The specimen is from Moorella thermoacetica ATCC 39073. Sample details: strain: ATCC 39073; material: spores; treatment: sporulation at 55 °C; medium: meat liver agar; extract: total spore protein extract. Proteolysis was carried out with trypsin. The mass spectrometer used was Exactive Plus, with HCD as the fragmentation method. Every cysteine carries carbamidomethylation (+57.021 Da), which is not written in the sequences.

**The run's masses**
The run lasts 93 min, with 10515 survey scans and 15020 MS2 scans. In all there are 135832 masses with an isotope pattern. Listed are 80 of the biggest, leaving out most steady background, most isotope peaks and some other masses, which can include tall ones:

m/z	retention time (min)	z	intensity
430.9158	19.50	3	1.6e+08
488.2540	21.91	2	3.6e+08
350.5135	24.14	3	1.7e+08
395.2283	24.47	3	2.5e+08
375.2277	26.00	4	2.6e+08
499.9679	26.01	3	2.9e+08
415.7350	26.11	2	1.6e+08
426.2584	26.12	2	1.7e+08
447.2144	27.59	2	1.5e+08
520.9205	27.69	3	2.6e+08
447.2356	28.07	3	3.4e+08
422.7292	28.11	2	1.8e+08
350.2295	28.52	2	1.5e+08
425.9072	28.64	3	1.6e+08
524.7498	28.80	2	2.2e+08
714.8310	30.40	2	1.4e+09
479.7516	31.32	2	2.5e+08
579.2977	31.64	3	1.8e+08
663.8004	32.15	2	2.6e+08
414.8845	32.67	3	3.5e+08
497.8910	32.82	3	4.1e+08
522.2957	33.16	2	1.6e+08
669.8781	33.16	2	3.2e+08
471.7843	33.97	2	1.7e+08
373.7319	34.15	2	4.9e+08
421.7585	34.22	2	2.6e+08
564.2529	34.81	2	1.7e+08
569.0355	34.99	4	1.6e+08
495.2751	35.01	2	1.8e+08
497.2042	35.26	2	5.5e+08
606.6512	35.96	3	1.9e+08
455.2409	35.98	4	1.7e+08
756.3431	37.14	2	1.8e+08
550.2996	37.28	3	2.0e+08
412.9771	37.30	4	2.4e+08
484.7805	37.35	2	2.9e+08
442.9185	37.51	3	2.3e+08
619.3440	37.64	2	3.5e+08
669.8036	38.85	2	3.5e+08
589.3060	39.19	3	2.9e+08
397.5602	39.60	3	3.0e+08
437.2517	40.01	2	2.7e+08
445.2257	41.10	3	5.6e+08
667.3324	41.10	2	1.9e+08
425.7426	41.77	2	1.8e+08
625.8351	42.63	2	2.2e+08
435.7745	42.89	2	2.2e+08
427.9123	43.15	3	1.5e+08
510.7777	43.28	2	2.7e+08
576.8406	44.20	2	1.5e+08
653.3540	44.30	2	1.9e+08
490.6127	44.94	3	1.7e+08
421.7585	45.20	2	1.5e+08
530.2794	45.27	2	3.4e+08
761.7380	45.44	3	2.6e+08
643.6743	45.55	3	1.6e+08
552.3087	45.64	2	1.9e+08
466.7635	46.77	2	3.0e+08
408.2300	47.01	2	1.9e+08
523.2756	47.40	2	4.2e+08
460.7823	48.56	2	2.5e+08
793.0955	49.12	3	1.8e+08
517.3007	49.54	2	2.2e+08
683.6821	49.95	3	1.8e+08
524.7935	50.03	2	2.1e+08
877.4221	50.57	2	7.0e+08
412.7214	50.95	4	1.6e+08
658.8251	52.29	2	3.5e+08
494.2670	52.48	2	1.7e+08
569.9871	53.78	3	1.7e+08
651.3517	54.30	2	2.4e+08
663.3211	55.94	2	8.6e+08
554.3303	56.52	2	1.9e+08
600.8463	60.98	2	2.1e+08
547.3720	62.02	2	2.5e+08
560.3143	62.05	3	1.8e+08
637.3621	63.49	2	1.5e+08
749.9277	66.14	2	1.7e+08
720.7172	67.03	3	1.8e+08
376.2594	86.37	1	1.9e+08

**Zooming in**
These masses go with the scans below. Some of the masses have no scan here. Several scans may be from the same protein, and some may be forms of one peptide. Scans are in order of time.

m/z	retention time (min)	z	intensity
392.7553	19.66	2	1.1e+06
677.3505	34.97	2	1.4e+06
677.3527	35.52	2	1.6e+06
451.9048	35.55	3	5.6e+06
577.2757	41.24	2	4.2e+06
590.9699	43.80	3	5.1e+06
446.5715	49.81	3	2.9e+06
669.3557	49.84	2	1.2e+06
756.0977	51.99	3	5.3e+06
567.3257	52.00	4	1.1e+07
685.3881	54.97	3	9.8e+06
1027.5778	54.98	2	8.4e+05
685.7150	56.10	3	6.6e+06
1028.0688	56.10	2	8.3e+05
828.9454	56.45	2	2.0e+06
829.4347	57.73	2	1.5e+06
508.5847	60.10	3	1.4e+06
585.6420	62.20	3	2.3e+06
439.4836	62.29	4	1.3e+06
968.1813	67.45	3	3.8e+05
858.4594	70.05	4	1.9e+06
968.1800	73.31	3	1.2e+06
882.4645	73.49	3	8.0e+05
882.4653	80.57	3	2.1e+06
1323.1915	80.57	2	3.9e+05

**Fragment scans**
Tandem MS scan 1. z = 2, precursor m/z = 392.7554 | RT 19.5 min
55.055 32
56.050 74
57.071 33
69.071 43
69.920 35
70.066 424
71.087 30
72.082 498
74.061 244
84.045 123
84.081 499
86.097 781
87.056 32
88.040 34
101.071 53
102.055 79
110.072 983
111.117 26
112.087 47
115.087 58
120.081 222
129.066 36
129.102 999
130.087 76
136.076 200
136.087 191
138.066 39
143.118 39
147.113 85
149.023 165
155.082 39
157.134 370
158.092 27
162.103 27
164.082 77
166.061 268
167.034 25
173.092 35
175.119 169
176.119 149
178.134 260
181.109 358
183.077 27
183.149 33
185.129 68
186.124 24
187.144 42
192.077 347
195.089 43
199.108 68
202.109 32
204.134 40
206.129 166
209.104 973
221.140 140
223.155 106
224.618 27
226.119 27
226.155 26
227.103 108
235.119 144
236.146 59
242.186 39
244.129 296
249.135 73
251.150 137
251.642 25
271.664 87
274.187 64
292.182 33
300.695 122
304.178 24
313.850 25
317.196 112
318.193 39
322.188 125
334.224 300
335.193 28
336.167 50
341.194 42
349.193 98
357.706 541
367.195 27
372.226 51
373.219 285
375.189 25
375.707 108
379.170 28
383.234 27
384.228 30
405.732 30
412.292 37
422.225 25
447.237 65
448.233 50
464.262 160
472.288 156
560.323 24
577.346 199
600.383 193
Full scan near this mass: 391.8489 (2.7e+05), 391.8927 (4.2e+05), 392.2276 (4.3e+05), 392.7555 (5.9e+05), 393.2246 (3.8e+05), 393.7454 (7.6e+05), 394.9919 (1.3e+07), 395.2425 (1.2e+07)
Best match: AIKVPTR [0.85]
Fragment assignments: {"70.07": "imm. P", "72.08": "imm. V", "74.06": "imm. T", "84.08": "imm. K-NH3", "86.10": "imm. L/I", "112.09": "imm. R-NH3", "157.13": "a2", "158.09": "y1-NH3", "175.12": "y1", "185.13": "b2", "292.18": "y5-NH3++", "300.70": "y5++", "373.22": "y3", "412.29": "b4", "472.29": "y4", "600.38": "y5"}

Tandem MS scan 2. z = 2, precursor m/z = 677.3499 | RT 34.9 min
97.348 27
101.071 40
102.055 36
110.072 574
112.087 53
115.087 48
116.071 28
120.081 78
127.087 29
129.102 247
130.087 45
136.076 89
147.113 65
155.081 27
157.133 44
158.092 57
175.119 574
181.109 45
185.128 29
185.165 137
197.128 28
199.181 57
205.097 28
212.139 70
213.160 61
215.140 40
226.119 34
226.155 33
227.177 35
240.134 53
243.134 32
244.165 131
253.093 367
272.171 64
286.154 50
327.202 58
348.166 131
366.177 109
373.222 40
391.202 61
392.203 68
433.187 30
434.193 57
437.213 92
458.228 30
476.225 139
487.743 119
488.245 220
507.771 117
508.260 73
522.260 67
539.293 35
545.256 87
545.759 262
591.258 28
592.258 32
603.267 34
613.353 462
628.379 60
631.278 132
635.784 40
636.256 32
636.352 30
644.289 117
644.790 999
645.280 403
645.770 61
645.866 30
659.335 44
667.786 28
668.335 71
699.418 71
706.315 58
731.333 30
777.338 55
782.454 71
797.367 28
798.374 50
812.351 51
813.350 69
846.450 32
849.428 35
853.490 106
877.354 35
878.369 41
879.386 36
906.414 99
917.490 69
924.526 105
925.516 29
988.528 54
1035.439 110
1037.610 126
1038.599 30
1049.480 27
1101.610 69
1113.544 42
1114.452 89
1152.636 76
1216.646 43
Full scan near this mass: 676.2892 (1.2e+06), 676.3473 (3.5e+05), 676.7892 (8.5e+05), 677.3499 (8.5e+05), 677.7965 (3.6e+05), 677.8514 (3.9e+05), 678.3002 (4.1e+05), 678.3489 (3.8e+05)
Best match: HDLAAM[Oxidation]AAAITPR [0.99]
Fragment assignments: {"110.07": "imm. H", "112.09": "imm. R-NH3", "158.09": "y1-NH3", "175.12": "y1", "253.09": "b2", "272.17": "y2", "327.20": "AAAI internal", "348.17": "b3-H2O", "366.18": "b3", "373.22": "y3", "437.21": "b4", "508.26": "b5", "628.38": "y6", "668.34": "precursor-H2O++", "699.42": "y7", "782.45": "y8-CH4SO", "797.37": "b8", "846.45": "y8", "853.49": "y9-CH4SO", "917.49": "y9", "924.53": "y10-CH4SO", "988.53": "y10", "1037.61": "y11-CH4SO", "1101.61": "y11", "1152.64": "y12-CH4SO", "1216.65": "y12"}

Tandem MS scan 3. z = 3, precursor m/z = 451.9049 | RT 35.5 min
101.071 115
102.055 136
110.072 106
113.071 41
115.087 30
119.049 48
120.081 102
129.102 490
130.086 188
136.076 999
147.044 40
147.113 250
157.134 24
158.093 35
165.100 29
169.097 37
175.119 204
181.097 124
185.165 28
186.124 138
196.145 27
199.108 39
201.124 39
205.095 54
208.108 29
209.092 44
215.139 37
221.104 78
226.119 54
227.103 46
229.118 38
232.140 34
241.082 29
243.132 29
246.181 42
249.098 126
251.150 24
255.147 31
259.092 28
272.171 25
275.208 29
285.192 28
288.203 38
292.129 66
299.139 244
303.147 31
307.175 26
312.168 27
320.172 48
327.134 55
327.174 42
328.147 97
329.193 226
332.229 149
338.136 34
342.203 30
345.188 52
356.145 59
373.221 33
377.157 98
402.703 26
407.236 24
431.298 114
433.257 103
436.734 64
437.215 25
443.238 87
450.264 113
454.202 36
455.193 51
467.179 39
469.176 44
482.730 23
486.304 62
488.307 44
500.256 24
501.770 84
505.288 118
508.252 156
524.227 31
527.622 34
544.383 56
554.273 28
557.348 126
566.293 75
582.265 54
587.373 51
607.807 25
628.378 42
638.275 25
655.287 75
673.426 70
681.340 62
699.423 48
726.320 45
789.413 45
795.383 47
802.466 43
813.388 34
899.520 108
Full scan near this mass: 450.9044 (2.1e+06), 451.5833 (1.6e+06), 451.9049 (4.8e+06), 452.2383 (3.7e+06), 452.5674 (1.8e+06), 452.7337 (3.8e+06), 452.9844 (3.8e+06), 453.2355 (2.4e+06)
The same neutral mass as scan 2, in a different charge state. Recurring here: that scan's b4, b5, y1, y2, y3 and y6.
Best match: HDLAAM[Oxidation]AAAITPR [0.90]
Fragment assignments: {"110.07": "imm. H", "158.09": "y1-NH3", "175.12": "y1", "255.15": "y2-NH3", "272.17": "y2", "328.15": "b6++", "373.22": "y3", "437.22": "b4", "486.30": "y4", "508.25": "b5", "628.38": "y6", "655.29": "b6", "726.32": "b7"}
Looks chimeric with: YYQPEELVGKK [z=3] - y1 147.11, y2 275.21, b2 327.13, y3 332.23, y4 431.30, b3 455.19, y5 544.38, y6 673.43, y7 802.47, y8 899.52

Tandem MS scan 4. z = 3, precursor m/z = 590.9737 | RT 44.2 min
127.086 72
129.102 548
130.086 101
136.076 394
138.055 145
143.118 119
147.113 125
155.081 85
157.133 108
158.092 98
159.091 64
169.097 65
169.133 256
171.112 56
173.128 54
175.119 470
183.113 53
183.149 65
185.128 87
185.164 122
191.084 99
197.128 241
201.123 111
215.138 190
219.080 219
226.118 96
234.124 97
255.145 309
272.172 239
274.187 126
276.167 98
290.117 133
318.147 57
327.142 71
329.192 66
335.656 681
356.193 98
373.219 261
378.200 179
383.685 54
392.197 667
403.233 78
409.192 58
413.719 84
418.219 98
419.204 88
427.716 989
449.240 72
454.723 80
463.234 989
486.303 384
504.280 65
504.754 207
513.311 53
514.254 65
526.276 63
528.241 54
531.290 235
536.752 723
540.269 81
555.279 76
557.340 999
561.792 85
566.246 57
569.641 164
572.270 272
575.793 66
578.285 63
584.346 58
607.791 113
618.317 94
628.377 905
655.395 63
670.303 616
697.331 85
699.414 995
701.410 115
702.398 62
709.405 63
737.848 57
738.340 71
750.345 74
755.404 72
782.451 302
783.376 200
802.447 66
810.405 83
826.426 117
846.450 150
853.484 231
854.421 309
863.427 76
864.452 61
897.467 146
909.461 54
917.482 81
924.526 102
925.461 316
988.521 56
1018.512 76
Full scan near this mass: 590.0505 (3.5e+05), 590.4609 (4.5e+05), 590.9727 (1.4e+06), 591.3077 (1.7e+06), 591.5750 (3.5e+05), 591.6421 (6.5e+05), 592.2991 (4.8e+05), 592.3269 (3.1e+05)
Against scan 3, this peptide measures about 417.21 Da heavier. The peaks in common include that scan's y1, y2, y3, y4 and y6. Shifted by that mass, divided by the ion's charge: that scan's b4 to 854.42 (b7 here), b5 to 925.46 (b8 here), b6++ to 536.75 (b9++ here).
Best match: NFRHDLAAM[Oxidation]AAAITPR [0.99]
Fragment assignments: {"157.13": "LA-CO internal", "158.09": "y1-NH3", "175.12": "y1", "185.13": "LA internal", "191.08": "AM[Oxidation]-CO internal", "197.13": "IT-H2O internal", "215.14": "IT internal", "219.08": "AM[Oxidation] internal", "234.12": "a2", "255.15": "y2-NH3", "272.17": "y2", "290.12": "AAM[Oxidation] internal", "327.14": "b5-NH3++", "335.66": "b5++", "356.19": "y3-NH3", "373.22": "y3", "383.69": "b6-NH3++", "392.20": "b6++", "409.19": "RHD internal", "418.22": "b3", "419.20": "b7-NH3++", "427.72": "b7++", "454.72": "b8-NH3++", "463.23": "b8++", "486.30": "y4", "528.24": "b9-NH3++", "536.75": "b9++", "555.28": "b4", "557.34": "y5", "569.64": "precursor-CH4SO+++", "572.27": "b10++", "607.79": "b11++", "628.38": "y6", "670.30": "b5", "699.41": "y7", "755.40": "y14++", "782.45": "y8-CH4SO", "826.43": "a7", "846.45": "y8", "853.48": "y9-CH4SO", "854.42": "b7", "897.47": "a8", "917.48": "y9", "924.53": "y10-CH4SO", "925.46": "b8", "988.52": "y10"}

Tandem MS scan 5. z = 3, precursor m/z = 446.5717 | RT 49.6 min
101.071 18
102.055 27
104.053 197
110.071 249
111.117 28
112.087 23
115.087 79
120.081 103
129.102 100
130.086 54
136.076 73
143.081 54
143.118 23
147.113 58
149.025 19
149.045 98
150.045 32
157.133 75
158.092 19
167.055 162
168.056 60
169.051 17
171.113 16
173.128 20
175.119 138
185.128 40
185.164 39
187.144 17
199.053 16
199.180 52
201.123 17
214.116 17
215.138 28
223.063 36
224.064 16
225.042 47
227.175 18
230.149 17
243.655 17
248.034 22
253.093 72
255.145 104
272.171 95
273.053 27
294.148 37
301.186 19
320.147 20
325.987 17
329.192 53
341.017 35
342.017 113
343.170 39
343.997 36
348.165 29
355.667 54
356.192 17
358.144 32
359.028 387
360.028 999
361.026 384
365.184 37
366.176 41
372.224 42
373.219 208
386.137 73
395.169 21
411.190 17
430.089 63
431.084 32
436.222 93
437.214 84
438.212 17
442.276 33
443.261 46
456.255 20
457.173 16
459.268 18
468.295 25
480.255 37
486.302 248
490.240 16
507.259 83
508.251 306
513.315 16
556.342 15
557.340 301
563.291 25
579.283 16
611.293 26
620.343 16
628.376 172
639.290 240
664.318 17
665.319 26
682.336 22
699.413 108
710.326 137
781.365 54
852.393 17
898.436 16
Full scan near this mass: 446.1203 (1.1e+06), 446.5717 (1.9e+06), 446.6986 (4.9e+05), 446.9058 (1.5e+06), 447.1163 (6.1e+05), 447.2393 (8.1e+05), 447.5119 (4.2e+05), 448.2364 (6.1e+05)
Relative to scan 2, this peptide measures about 15.99 Da lighter. Recurring here: scan 2's b3, b4, b5, y1, y2, y3, y6 and y7. Moved by the same mass: scan 2's b8 to 781.37.
Best match: HDLAAMAAAITPR [0.99]
Fragment assignments: {"104.05": "imm. M", "110.07": "imm. H", "112.09": "imm. R-NH3", "158.09": "y1-NH3", "175.12": "y1", "214.12": "AAA internal", "243.66": "y4++", "253.09": "b2", "255.15": "y2-NH3", "272.17": "y2", "320.15": "b6++", "348.17": "b3-H2O", "355.67": "b7++", "356.19": "y3-NH3", "366.18": "b3", "373.22": "y3", "437.21": "b4", "468.30": "y4-H2O", "480.26": "a5", "486.30": "y4", "490.24": "b5-H2O", "508.25": "b5", "557.34": "y5", "611.29": "a6", "628.38": "y6", "639.29": "b6", "682.34": "a7", "699.41": "y7", "710.33": "b7", "781.37": "b8"}

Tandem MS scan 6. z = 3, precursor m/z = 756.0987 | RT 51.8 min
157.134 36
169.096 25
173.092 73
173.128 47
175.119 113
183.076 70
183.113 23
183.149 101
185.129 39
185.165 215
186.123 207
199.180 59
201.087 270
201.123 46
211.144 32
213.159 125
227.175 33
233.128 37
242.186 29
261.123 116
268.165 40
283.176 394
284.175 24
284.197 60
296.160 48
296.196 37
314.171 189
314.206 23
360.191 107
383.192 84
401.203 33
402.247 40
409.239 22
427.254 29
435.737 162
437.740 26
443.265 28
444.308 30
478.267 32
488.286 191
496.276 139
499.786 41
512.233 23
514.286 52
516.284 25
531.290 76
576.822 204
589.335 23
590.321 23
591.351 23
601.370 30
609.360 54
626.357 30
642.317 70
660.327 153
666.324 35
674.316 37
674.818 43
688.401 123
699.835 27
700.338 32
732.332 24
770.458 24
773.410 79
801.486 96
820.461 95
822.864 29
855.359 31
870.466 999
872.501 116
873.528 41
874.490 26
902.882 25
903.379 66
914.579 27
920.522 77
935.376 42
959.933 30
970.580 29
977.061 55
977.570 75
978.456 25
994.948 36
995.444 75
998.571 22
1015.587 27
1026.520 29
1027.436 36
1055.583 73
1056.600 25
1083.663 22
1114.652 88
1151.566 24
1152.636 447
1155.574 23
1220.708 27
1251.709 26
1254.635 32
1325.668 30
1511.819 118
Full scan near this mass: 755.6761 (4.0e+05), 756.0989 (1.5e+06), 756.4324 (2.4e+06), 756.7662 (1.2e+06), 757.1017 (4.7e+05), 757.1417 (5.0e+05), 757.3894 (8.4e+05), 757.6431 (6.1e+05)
Best match: EAILSIKPYVPGKPIEEVQR [0.99]
Fragment assignments: {"157.13": "AI-CO internal", "173.09": "a2", "173.13": "LS-CO internal", "175.12": "y1", "183.08": "b2-H2O", "183.11": "LS-H2O internal", "183.15": "PI-CO internal", "185.13": "AI internal", "186.12": "GK internal", "199.18": "IL-CO internal", "201.09": "b2", "201.12": "LS internal", "211.14": "PI internal", "227.18": "IL internal", "233.13": "PY-CO internal", "242.19": "IK internal", "261.12": "PY internal", "283.18": "PGK internal", "296.16": "b3-H2O", "296.20": "ILS-H2O internal", "314.17": "b3", "314.21": "ILS internal", "360.19": "PYV internal", "402.25": "y3", "427.25": "b4", "435.74": "y7++", "488.29": "KPYV internal", "496.28": "b5-H2O", "499.79": "y8++", "514.29": "b5", "531.29": "y4", "576.82": "y10++", "609.36": "b6-H2O", "626.36": "y11++", "642.32": "y5-H2O", "660.33": "y5", "773.41": "y6", "820.46": "y14++", "870.47": "y7", "920.52": "y16++", "977.06": "y17++", "977.57": "y17++ 13C", "1015.59": "b9", "1055.58": "y9", "1114.65": "b10", "1152.64": "y10", "1251.71": "y11", "1511.82": "y13"}

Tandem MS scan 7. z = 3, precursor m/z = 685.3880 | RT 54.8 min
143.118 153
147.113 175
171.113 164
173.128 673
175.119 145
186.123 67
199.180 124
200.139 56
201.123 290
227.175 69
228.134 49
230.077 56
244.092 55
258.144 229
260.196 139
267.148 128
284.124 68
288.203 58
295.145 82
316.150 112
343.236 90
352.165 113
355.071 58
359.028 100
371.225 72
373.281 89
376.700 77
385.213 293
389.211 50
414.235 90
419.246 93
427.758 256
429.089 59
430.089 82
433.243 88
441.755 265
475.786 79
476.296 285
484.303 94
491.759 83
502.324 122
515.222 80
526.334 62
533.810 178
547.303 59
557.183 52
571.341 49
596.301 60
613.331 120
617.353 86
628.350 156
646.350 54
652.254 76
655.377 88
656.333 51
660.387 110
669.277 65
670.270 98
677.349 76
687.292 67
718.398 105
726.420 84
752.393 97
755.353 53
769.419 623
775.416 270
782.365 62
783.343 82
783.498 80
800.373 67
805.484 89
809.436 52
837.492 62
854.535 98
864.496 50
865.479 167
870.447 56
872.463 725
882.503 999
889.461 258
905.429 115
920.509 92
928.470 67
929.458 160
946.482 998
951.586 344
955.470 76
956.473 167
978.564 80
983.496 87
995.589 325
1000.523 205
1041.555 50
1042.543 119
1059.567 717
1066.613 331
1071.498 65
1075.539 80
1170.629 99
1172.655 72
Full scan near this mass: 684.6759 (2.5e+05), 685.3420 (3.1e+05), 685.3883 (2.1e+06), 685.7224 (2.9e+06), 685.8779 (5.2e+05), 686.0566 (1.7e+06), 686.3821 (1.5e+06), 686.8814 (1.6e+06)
Best match: LGVKQENLIIGNGTDEILK [0.99]
Fragment assignments: {"143.12": "a2", "147.11": "y1", "171.11": "b2", "199.18": "LI-CO internal", "200.14": "NL-CO internal", "227.18": "LI internal", "228.13": "NL internal", "244.09": "EN internal", "260.20": "y2", "373.28": "y3", "376.70": "b7-NH3++", "385.21": "b7++", "433.24": "b8-NH3++", "441.76": "b8++", "502.32": "y4", "526.33": "b5", "617.35": "y5", "655.38": "b6", "718.40": "y6", "752.39": "b7-NH3", "769.42": "b7", "775.42": "y7", "864.50": "b8-H2O", "865.48": "b8-NH3", "882.50": "b8", "889.46": "y8", "928.47": "y9-H2O", "929.46": "y9-NH3", "946.48": "y9", "978.56": "b9-NH3", "995.59": "b9", "1041.56": "y10-H2O", "1042.54": "y10-NH3", "1059.57": "y10", "1172.66": "y11"}

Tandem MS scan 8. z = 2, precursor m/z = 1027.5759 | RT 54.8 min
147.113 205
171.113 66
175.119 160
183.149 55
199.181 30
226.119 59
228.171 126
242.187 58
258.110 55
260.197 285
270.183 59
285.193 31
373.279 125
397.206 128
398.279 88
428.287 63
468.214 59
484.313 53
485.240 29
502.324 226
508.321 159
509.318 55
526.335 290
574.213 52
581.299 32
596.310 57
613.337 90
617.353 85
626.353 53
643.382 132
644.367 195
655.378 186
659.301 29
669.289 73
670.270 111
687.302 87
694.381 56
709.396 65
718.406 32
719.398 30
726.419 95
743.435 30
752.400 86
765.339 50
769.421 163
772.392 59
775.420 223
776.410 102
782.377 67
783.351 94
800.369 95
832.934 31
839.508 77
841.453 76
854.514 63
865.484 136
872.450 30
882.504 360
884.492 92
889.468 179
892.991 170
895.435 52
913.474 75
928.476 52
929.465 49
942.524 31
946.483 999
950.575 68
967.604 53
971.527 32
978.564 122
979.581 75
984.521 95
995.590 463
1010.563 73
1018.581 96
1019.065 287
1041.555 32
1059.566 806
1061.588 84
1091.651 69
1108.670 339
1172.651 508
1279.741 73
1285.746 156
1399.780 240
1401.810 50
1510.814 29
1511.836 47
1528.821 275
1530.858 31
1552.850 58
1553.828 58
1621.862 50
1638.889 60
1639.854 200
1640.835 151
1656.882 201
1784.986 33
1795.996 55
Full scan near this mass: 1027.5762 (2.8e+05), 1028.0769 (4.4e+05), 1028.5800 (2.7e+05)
Same neutral mass as scan 7, at another charge and at about the same time. Shared peaks include that scan's y4, y5, y6, y7, y8, y9, y10 and y11.
Best match: LGVKQENLIIGNGTDEILK [0.99]
Fragment assignments: {"147.11": "y1", "171.11": "b2", "228.17": "VK internal", "242.19": "a3", "258.11": "QE internal", "260.20": "y2", "270.18": "b3", "285.19": "GVK internal", "373.28": "y3", "398.28": "b4", "484.31": "y4-H2O", "485.24": "QENL internal", "502.32": "y4", "508.32": "b5-H2O", "526.34": "b5", "617.35": "y5", "643.38": "y12++", "655.38": "b6", "718.41": "y6", "719.40": "b14++", "752.40": "b7-NH3", "769.42": "b7", "775.42": "y7", "832.93": "b16-NH3++", "841.45": "b16++", "854.51": "a8", "865.48": "b8-NH3", "882.50": "b8", "884.49": "y16-NH3++", "889.47": "y8", "892.99": "y16++", "928.48": "y9-H2O", "929.47": "y9-NH3", "942.52": "y17++", "946.48": "y9", "978.56": "b9-NH3", "995.59": "b9", "1018.58": "precursor-H2O++", "1019.07": "precursor-NH3++", "1041.56": "y10-H2O", "1059.57": "y10", "1091.65": "b10-NH3", "1108.67": "b10", "1172.65": "y11", "1279.74": "b12", "1285.75": "y12", "1399.78": "y13", "1510.81": "y14-H2O", "1528.82": "y14", "1552.85": "b15", "1638.89": "y15-H2O", "1639.85": "y15-NH3", "1656.88": "y15", "1784.99": "y16"}

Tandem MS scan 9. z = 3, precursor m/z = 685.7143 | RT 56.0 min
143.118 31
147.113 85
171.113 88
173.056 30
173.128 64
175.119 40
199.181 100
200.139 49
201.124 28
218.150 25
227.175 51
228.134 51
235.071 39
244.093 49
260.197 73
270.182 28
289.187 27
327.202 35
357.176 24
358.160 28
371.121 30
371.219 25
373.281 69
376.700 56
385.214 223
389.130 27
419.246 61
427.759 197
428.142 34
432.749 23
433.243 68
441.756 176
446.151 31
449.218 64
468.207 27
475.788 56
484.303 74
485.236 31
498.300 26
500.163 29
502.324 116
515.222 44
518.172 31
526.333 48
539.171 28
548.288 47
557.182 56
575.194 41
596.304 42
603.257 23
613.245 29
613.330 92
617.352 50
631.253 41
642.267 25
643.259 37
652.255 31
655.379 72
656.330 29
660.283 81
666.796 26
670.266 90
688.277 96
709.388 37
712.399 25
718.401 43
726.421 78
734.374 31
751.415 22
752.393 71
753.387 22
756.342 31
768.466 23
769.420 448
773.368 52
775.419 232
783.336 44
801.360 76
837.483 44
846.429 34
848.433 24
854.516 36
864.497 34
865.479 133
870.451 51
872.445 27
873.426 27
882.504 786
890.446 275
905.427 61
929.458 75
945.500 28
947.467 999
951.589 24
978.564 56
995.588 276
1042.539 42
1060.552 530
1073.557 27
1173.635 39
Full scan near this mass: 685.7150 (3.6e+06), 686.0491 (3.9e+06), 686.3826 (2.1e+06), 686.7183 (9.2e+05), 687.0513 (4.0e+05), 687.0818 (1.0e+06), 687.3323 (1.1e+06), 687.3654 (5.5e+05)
Compared with scan 7, this peptide measures about 0.98 Da heavier. The peaks in common include that scan's b9, y1, y2, y3, y4, y5, y6 and y7. Shifted by that mass: that scan's y8 to 890.45, y9 to 947.47, y10 to 1060.55, y11 to 1173.64.
Best match: LGVKQENLIIGN[Deamidated]GTDEILK [0.99]
Fragment assignments: {"143.12": "a2", "147.11": "y1", "171.11": "b2", "173.06": "GN[Deamidated] internal", "199.18": "LI-CO internal", "200.14": "NL-CO internal", "227.18": "LI internal", "228.13": "NL internal", "244.09": "EN internal", "260.20": "y2", "270.18": "b3", "357.18": "ENL internal", "358.16": "DEI internal", "373.28": "y3", "376.70": "b7-NH3++", "385.21": "b7++", "389.13": "N[Deamidated]GTD internal", "432.75": "b8-H2O++", "433.24": "b8-NH3++", "441.76": "b8++", "485.24": "QENL internal", "498.30": "b9++", "502.32": "y4", "526.33": "b5", "617.35": "y5", "655.38": "b6", "718.40": "y6", "751.42": "b7-H2O", "752.39": "b7-NH3", "769.42": "b7", "775.42": "y7", "864.50": "b8-H2O", "865.48": "b8-NH3", "873.43": "y8-NH3", "882.50": "b8", "890.45": "y8", "929.46": "y9-H2O", "947.47": "y9", "978.56": "b9-NH3", "995.59": "b9", "1042.54": "y10-H2O", "1060.55": "y10", "1173.64": "y11"}

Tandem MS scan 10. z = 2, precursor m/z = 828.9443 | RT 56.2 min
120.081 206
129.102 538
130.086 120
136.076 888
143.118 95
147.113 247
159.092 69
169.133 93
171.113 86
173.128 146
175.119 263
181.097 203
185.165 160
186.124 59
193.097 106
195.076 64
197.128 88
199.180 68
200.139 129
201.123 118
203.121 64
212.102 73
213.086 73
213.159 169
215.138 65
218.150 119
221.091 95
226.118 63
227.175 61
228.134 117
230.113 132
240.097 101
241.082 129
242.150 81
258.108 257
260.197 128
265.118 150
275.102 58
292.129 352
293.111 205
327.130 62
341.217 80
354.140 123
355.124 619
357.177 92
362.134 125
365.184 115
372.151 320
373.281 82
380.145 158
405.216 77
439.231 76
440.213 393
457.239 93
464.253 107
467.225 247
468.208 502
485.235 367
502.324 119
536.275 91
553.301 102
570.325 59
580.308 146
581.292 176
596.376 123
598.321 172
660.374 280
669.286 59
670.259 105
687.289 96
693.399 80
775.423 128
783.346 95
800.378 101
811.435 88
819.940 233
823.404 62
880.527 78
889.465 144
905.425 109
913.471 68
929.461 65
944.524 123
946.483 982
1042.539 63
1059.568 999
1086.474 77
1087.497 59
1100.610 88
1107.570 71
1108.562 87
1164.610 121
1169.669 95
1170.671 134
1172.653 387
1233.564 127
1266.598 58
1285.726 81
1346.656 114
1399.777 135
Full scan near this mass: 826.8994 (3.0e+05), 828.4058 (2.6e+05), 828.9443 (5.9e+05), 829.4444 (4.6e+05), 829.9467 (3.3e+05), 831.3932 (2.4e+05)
Against scan 8, this peptide measures about 397.26 Da lighter. The peaks in common include scan 8's y4, y7, y8, y9, y10, y11, y12 and y13. Shifted by that mass: that scan's b6 to 258.11 (b2 here), b7 to 372.15 (b3 here), b8 to 485.24 (b4 here), b9 to 598.32 (b5 here).
Best match: QENLIIGNGTDEILK [0.99]
Fragment assignments: {"129.10": "y1-H2O", "130.09": "y1-NH3", "143.12": "IG-CO internal", "147.11": "y1", "171.11": "IG internal", "199.18": "LI-CO internal", "200.14": "NL-CO internal", "227.18": "LI internal", "228.13": "NL internal", "230.11": "a2", "240.10": "b2-H2O", "241.08": "b2-NH3", "258.11": "b2", "260.20": "y2", "341.22": "NLI internal", "354.14": "b3-H2O", "355.12": "b3-NH3", "357.18": "ENL internal", "372.15": "b3", "373.28": "y3", "457.24": "a4", "467.23": "b4-H2O", "468.21": "b4-NH3", "485.24": "b4", "502.32": "y4", "570.33": "a5", "580.31": "b5-H2O", "581.29": "b5-NH3", "598.32": "b5", "693.40": "b6-H2O", "775.42": "y7", "819.94": "precursor-H2O++", "889.47": "y8", "929.46": "y9-NH3", "946.48": "y9", "1042.54": "y10-NH3", "1059.57": "y10", "1172.65": "y11", "1266.60": "b12-H2O", "1285.73": "y12", "1399.78": "y13"}
Looks chimeric with: YESLGYGNLPVVM[Oxidation]AK [z=2] - y2 218.15, b2 293.11, y3 365.18, b3 380.15, y4 464.25, y6 660.37, y9 944.52, y11 1164.61

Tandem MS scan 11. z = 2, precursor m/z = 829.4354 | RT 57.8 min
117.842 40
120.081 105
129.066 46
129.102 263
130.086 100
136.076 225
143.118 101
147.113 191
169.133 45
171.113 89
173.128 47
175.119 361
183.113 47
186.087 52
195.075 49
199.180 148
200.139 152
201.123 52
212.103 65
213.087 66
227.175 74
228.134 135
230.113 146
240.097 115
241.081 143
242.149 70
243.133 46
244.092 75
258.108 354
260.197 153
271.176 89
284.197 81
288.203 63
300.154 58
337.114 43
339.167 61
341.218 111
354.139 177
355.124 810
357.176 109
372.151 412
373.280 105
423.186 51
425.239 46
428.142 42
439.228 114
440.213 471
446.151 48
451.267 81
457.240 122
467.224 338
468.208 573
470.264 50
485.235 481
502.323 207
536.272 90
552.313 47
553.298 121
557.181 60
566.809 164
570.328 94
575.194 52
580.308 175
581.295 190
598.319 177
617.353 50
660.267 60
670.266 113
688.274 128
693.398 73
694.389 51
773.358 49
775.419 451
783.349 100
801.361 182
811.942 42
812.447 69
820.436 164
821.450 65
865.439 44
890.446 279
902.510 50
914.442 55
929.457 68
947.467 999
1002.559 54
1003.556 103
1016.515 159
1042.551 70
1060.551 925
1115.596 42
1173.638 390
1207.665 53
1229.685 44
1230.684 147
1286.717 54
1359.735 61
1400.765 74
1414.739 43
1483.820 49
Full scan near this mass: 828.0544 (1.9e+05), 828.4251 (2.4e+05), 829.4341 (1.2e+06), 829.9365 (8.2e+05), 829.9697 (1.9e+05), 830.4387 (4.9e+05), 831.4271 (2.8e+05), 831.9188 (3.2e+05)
Against scan 10, the neutral mass is about 0.98 Da heavier. Shared peaks include that scan's b3, b4, b5, y1, y2, y3, y4 and y7. Shifted by that mass: scan 10's y8 to 890.45, y9 to 947.47, y10 to 1060.55, y11 to 1173.64, y12 to 1286.72.
Best match: QENLIIGN[Deamidated]GTDEILK [0.99]
Fragment assignments: {"129.10": "y1-H2O", "130.09": "y1-NH3", "143.12": "IG-CO internal", "147.11": "y1", "171.11": "IG internal", "199.18": "LI-CO internal", "200.14": "NL-CO internal", "227.18": "LI internal", "228.13": "NL internal", "230.11": "a2", "240.10": "b2-H2O", "241.08": "b2-NH3", "243.13": "EI internal", "244.09": "EN internal", "258.11": "b2", "260.20": "y2", "284.20": "IIG internal", "339.17": "ENL-H2O internal", "341.22": "NLI internal", "354.14": "b3-H2O", "355.12": "b3-NH3", "357.18": "ENL internal", "372.15": "b3", "373.28": "y3", "457.24": "a4", "467.22": "b4-H2O", "468.21": "b4-NH3", "470.26": "ENLI internal", "485.24": "b4", "502.32": "y4", "570.33": "a5", "580.31": "b5-H2O", "581.30": "b5-NH3", "598.32": "b5", "617.35": "y5", "693.40": "b6-H2O", "775.42": "y7", "820.44": "precursor-H2O++", "865.44": "b8-H2O", "890.45": "y8", "929.46": "y9-H2O", "947.47": "y9", "1060.55": "y10", "1173.64": "y11", "1286.72": "y12", "1400.77": "y13"}

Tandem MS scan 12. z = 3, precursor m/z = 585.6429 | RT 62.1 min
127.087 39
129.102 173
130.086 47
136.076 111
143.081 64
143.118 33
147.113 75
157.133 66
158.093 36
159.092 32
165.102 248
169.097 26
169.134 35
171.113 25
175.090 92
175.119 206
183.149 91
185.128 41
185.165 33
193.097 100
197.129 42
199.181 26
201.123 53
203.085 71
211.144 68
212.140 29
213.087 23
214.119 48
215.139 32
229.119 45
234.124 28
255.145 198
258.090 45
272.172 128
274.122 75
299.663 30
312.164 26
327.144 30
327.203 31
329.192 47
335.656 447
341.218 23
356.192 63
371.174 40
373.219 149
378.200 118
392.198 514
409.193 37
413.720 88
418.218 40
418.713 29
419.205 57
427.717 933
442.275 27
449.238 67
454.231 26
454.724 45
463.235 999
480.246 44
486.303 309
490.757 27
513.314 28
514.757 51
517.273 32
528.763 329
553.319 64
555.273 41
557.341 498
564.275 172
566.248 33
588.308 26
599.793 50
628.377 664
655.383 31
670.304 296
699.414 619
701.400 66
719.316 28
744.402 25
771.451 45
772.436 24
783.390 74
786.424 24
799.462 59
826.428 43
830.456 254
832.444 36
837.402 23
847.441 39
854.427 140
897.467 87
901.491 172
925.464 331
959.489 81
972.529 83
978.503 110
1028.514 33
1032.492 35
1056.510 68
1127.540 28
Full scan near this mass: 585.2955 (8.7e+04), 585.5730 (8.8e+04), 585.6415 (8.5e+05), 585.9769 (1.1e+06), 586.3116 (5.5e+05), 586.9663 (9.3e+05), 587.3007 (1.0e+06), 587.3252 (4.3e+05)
Compared with scan 4, the neutral mass is about 15.99 Da lighter. The peaks in common include scan 4's b8++, y1, y2, y3, y4, y5, y6 and y7. Moved by the same mass, divided by the ion's charge: that scan's b10++ to 564.28, b11++ to 599.79, y8 to 830.46, y9 to 901.49, y10 to 972.53.
Best match: NFRHDLAAMAAAITPR [0.99]
Fragment assignments: {"143.08": "AA internal", "157.13": "LA-CO internal", "158.09": "y1-NH3", "175.09": "AM-CO internal", "175.12": "y1", "185.13": "LA internal", "197.13": "IT-H2O internal", "201.12": "DL-CO internal", "203.09": "AM internal", "214.12": "AAA internal", "215.14": "IT internal", "229.12": "DL internal", "234.12": "a2", "255.15": "y2-NH3", "272.17": "y2", "274.12": "AAM internal", "327.14": "b5-NH3++", "327.20": "AAAI internal", "335.66": "b5++", "356.19": "y3-NH3", "373.22": "y3", "392.20": "b6++", "409.19": "RHD internal", "418.22": "b3", "418.71": "b7-H2O++", "419.21": "b7-NH3++", "427.72": "b7++", "454.23": "b8-H2O++", "454.72": "b8-NH3++", "463.24": "b8++", "486.30": "y4", "555.27": "b4", "557.34": "y5", "564.28": "b10++", "599.79": "b11++", "628.38": "y6", "670.30": "b5", "699.41": "y7", "783.39": "b6", "826.43": "a7", "830.46": "y8", "837.40": "b7-NH3", "854.43": "b7", "897.47": "a8", "901.49": "y9", "925.46": "b8", "972.53": "y10", "1028.51": "a9", "1056.51": "b9", "1127.54": "b10"}

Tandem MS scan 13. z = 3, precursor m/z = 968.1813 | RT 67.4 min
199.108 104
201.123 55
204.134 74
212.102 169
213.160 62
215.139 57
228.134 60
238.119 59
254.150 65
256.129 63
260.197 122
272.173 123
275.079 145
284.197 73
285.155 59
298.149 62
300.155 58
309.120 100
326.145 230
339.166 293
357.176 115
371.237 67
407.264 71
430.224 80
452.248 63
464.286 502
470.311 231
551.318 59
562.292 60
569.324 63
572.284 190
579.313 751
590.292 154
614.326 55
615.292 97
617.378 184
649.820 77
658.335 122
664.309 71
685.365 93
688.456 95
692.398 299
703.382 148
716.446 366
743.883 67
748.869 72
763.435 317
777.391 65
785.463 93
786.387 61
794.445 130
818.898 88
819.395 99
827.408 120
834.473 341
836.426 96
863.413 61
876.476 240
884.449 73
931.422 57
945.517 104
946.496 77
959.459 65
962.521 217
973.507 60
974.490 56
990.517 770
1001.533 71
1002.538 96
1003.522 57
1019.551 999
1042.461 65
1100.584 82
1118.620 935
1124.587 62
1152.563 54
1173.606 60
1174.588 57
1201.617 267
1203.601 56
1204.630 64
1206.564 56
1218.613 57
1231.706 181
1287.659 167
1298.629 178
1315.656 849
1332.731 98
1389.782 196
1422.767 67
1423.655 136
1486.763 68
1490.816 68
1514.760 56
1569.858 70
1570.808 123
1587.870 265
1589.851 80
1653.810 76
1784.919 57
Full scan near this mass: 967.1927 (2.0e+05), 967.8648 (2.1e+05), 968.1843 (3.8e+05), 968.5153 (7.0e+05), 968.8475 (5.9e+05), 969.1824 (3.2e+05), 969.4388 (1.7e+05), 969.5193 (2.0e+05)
Best match: TRLVFVCNPNNPTGTIVGQAALDGFLK [0.99]
Fragment assignments: {"199.11": "PT internal", "204.13": "y3++", "212.10": "NP internal", "213.16": "LV internal", "215.14": "TI internal", "238.12": "PTG-H2O internal", "256.13": "PTG internal", "260.20": "y2", "275.08": "CN internal", "285.16": "VGQ internal", "300.16": "ALD internal", "326.15": "NPN internal", "357.18": "PTGT internal", "371.24": "b3", "407.26": "y3", "430.22": "b7-NH3++", "464.29": "y4", "470.31": "b4", "562.29": "y5-NH3", "579.31": "y5", "617.38": "b5", "649.82": "b11-NH3++", "658.34": "b11++", "692.40": "y6", "716.45": "b6", "748.87": "b13-NH3++", "763.44": "y7", "777.39": "b14-NH3++", "794.45": "y16++", "827.41": "b15-H2O++", "834.47": "y8", "836.43": "b15++", "876.48": "b7", "884.45": "b16-NH3++", "945.52": "y9-NH3", "962.52": "y9", "990.52": "b8", "1001.53": "y10-H2O", "1002.54": "y10-NH3", "1019.55": "y10", "1118.62": "y11", "1201.62": "b10", "1231.71": "y12", "1287.66": "a11", "1298.63": "b11-NH3", "1315.66": "b11", "1389.78": "y14", "1490.82": "y15", "1569.86": "y16-H2O", "1587.87": "y16", "1653.81": "b15-H2O", "1784.92": "b16"}

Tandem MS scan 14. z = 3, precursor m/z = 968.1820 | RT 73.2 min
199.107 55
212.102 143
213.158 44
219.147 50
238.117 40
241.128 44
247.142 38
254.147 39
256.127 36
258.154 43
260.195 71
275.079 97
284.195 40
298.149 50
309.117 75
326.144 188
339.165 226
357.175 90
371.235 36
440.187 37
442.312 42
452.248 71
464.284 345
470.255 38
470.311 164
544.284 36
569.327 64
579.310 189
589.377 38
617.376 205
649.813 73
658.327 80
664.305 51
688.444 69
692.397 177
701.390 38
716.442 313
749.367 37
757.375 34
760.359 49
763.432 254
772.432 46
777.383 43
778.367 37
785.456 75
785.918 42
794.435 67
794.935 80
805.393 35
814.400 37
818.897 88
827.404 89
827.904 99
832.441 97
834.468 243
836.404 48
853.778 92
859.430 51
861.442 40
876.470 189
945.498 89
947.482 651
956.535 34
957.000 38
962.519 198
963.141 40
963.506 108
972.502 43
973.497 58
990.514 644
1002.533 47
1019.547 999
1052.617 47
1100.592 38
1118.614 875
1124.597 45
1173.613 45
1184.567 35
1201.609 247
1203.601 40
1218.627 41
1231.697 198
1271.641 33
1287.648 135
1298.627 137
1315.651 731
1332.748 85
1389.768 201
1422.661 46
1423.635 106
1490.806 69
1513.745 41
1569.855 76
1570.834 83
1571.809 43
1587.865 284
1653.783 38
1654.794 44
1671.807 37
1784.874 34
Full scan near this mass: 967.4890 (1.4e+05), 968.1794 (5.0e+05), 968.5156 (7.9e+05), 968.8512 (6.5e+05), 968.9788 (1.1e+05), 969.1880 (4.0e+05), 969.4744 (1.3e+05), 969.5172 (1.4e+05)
The same precursor as scan 13, but 6 min later. The peaks in common include that scan's y9, y10, y11, y12, y14, y15, y16 and y16++.
Best match: TRLVFVCNPNNPTGTIVGQAALDGFLK [0.99]
Fragment assignments: {"199.11": "PT internal", "212.10": "NP internal", "213.16": "LV internal", "219.15": "VF-CO internal", "238.12": "PTG-H2O internal", "241.13": "b2-NH3", "247.14": "VF internal", "256.13": "PTG internal", "258.15": "b2", "260.20": "y2", "275.08": "CN internal", "326.14": "NPN internal", "357.18": "PTGT internal", "371.24": "b3", "440.19": "NPNN internal", "442.31": "a4", "464.28": "y4", "470.26": "PTGTI internal", "470.31": "b4", "544.28": "b9++", "569.33": "PTGTIV internal", "579.31": "y5", "589.38": "a5", "617.38": "b5", "649.81": "b11-NH3++", "658.33": "b11++", "688.44": "a6", "692.40": "y6", "716.44": "b6", "757.38": "b13++", "763.43": "y7", "777.38": "b14-NH3++", "785.92": "y16-NH3++", "794.44": "y16++", "794.94": "y16++ 13C", "827.40": "b15-H2O++", "827.90": "b15-NH3++", "834.47": "y8", "836.40": "b15++", "876.47": "b7", "945.50": "y9-NH3", "957.00": "y19++", "962.52": "y9", "972.50": "b8-H2O", "973.50": "b8-NH3", "990.51": "b8", "1019.55": "y10", "1100.59": "y11-H2O", "1118.61": "y11", "1173.61": "a10", "1184.57": "b10-NH3", "1201.61": "b10", "1231.70": "y12", "1287.65": "a11", "1298.63": "b11-NH3", "1315.65": "b11", "1332.75": "y13", "1389.77": "y14", "1490.81": "y15", "1513.75": "b13", "1569.86": "y16-H2O", "1570.83": "y16-NH3", "1587.87": "y16", "1654.79": "b15-NH3", "1671.81": "b15"}

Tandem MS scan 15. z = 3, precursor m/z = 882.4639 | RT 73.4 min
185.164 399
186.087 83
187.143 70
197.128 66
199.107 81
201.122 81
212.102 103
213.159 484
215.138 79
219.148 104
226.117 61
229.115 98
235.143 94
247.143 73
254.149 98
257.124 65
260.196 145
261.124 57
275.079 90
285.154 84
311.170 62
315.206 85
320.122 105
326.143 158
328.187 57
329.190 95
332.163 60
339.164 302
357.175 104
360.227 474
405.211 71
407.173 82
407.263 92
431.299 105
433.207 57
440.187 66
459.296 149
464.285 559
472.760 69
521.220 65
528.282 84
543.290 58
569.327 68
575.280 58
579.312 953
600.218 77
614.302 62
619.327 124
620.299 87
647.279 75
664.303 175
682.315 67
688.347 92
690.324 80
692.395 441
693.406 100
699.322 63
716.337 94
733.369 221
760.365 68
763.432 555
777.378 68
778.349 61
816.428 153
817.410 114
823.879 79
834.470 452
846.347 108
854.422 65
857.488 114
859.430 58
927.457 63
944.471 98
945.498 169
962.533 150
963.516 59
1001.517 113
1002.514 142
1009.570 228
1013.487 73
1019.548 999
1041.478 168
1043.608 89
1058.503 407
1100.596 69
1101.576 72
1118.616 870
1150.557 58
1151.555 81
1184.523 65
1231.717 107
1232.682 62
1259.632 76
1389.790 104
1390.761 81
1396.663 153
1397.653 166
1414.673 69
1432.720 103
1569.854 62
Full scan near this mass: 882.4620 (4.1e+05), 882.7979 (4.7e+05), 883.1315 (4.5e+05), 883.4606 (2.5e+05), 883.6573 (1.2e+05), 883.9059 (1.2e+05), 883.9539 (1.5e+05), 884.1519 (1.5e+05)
Against scan 13, this peptide measures about 257.15 Da lighter. The peaks in common include scan 13's y4, y5, y6, y7, y8, y9, y10 and y11. Moved by the same mass: scan 13's b4 to 213.16 (b2 here), b5 to 360.23 (b3 here), b6 to 459.30 (b4 here), b7 to 619.33 (b5 here), b8 to 733.37 (b6 here).
Best match: LVFVCNPNNPTGTIVGQAALDGFLK [0.99]
Fragment assignments: {"185.16": "a2", "186.09": "GQ internal", "187.14": "TI-CO internal", "197.13": "TI-H2O internal", "199.11": "PT internal", "201.12": "LD-CO internal", "212.10": "NP internal", "213.16": "b2", "215.14": "TI internal", "219.15": "VF-CO internal", "229.12": "LD internal", "247.14": "VF internal", "257.12": "GQA internal", "260.20": "y2", "275.08": "CN internal", "285.15": "VGQ internal", "320.12": "DGF internal", "326.14": "NPN internal", "357.18": "PTGT internal", "360.23": "b3", "407.17": "FVC internal", "407.26": "y3", "431.30": "a4", "433.21": "LDGF internal", "440.19": "NPNN internal", "459.30": "b4", "464.29": "y4", "472.76": "y9-H2O++", "569.33": "PTGTIV internal", "579.31": "y5", "619.33": "b5", "692.40": "y6", "716.34": "b6-NH3", "733.37": "b6", "763.43": "y7", "834.47": "y8", "944.47": "b8", "945.50": "y9-NH3", "962.53": "y9", "1002.51": "y10-NH3", "1019.55": "y10", "1041.48": "b9-NH3", "1058.50": "b9", "1100.60": "y11-H2O", "1118.62": "y11", "1396.66": "b13-H2O", "1397.65": "b13-NH3", "1414.67": "b13", "1569.85": "y16-H2O"}

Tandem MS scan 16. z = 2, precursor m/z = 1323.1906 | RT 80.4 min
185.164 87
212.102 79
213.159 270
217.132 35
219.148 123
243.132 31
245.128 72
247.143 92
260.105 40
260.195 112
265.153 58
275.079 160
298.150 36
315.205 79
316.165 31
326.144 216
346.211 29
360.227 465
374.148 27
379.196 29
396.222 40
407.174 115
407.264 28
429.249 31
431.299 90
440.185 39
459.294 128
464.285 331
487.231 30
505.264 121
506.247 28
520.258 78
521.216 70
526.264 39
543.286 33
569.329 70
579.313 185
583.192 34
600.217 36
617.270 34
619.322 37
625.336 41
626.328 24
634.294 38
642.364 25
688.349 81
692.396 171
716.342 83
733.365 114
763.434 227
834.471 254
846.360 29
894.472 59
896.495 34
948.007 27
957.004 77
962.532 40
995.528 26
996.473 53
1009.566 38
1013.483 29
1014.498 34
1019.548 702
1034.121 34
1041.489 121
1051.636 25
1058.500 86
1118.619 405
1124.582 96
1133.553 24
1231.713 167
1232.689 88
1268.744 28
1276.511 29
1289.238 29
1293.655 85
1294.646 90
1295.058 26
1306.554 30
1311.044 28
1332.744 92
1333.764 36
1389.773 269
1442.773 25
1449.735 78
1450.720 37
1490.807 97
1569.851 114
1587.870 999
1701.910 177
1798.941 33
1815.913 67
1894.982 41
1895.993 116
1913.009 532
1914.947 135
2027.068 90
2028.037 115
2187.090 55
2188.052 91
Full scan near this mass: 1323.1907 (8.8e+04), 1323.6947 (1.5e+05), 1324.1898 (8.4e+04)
Same neutral mass as scan 15, at another charge, but 7 min later. Shared peaks include that scan's y4, y5, y6, y7, y8, y9, y10 and y11.
Best match: LVFVCNPNNPTGTIVGQAALDGFLK [0.99]
Fragment assignments: {"185.16": "a2", "212.10": "NP internal", "213.16": "b2", "219.15": "VF-CO internal", "247.14": "VF internal", "260.11": "VC internal", "260.20": "y2", "275.08": "CN internal", "326.14": "NPN internal", "346.21": "VFV internal", "360.23": "b3", "374.15": "VCN internal", "407.17": "FVC internal", "407.26": "y3", "431.30": "a4", "440.19": "NPNN internal", "459.29": "b4", "464.29": "y4", "521.22": "FVCN internal", "569.33": "PTGTIV internal", "579.31": "y5", "619.32": "b5", "692.40": "y6", "716.34": "b6-NH3", "733.37": "b6", "763.43": "y7", "834.47": "y8", "948.01": "y19-H2O++", "957.00": "y19++", "962.53": "y9", "1019.55": "y10", "1041.49": "b9-NH3", "1058.50": "b9", "1118.62": "y11", "1231.71": "y12", "1332.74": "y13", "1389.77": "y14", "1490.81": "y15", "1569.85": "y16-H2O", "1587.87": "y16", "1701.91": "y17", "1798.94": "y18-NH3", "1894.98": "y19-H2O", "1895.99": "y19-NH3", "1913.01": "y19", "2027.07": "y20", "2187.09": "y21"}

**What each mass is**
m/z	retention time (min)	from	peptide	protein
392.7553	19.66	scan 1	AIKVPTR	hisC
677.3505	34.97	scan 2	HDLAAM[Oxidation]AAAITPR	hisC
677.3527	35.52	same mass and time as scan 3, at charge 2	HDLAAM[Oxidation]AAAITPR	hisC
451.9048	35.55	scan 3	HDLAAM[Oxidation]AAAITPR	hisC
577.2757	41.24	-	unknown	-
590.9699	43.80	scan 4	NFRHDLAAM[Oxidation]AAAITPR	hisC
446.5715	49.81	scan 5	HDLAAMAAAITPR	hisC
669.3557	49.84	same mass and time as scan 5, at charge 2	HDLAAMAAAITPR	hisC
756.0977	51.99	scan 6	EAILSIKPYVPGKPIEEVQR	hisC
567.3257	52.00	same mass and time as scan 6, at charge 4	EAILSIKPYVPGKPIEEVQR	hisC
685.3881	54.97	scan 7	LGVKQENLIIGNGTDEILK	hisC
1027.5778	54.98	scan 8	LGVKQENLIIGNGTDEILK	hisC
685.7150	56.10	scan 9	LGVKQENLIIGN[Deamidated]GTDEILK	hisC
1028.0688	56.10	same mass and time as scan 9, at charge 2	LGVKQENLIIGN[Deamidated]GTDEILK	hisC
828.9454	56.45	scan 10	QENLIIGNGTDEILK	hisC
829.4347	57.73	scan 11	QENLIIGN[Deamidated]GTDEILK	hisC
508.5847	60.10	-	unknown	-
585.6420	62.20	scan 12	NFRHDLAAMAAAITPR	hisC
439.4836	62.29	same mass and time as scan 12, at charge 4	NFRHDLAAMAAAITPR	hisC
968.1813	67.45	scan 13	TRLVFVCNPNNPTGTIVGQAALDGFLK	hisC
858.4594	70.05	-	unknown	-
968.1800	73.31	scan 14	TRLVFVCNPNNPTGTIVGQAALDGFLK	hisC
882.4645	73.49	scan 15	LVFVCNPNNPTGTIVGQAALDGFLK	hisC
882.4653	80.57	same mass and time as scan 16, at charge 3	LVFVCNPNNPTGTIVGQAALDGFLK	hisC
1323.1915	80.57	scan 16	LVFVCNPNNPTGTIVGQAALDGFLK	hisC

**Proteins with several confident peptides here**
- Scans 1, 2, 3, 4, 5, 6, 7, 8, 9, 10, 11, 12, 13, 14, 15 and 16: 8 peptides of Histidinol-phosphate aminotransferase (hisC, Q2RL44). These scans cover residues 30-49, 102-120 and 154-203 of its 386 residues.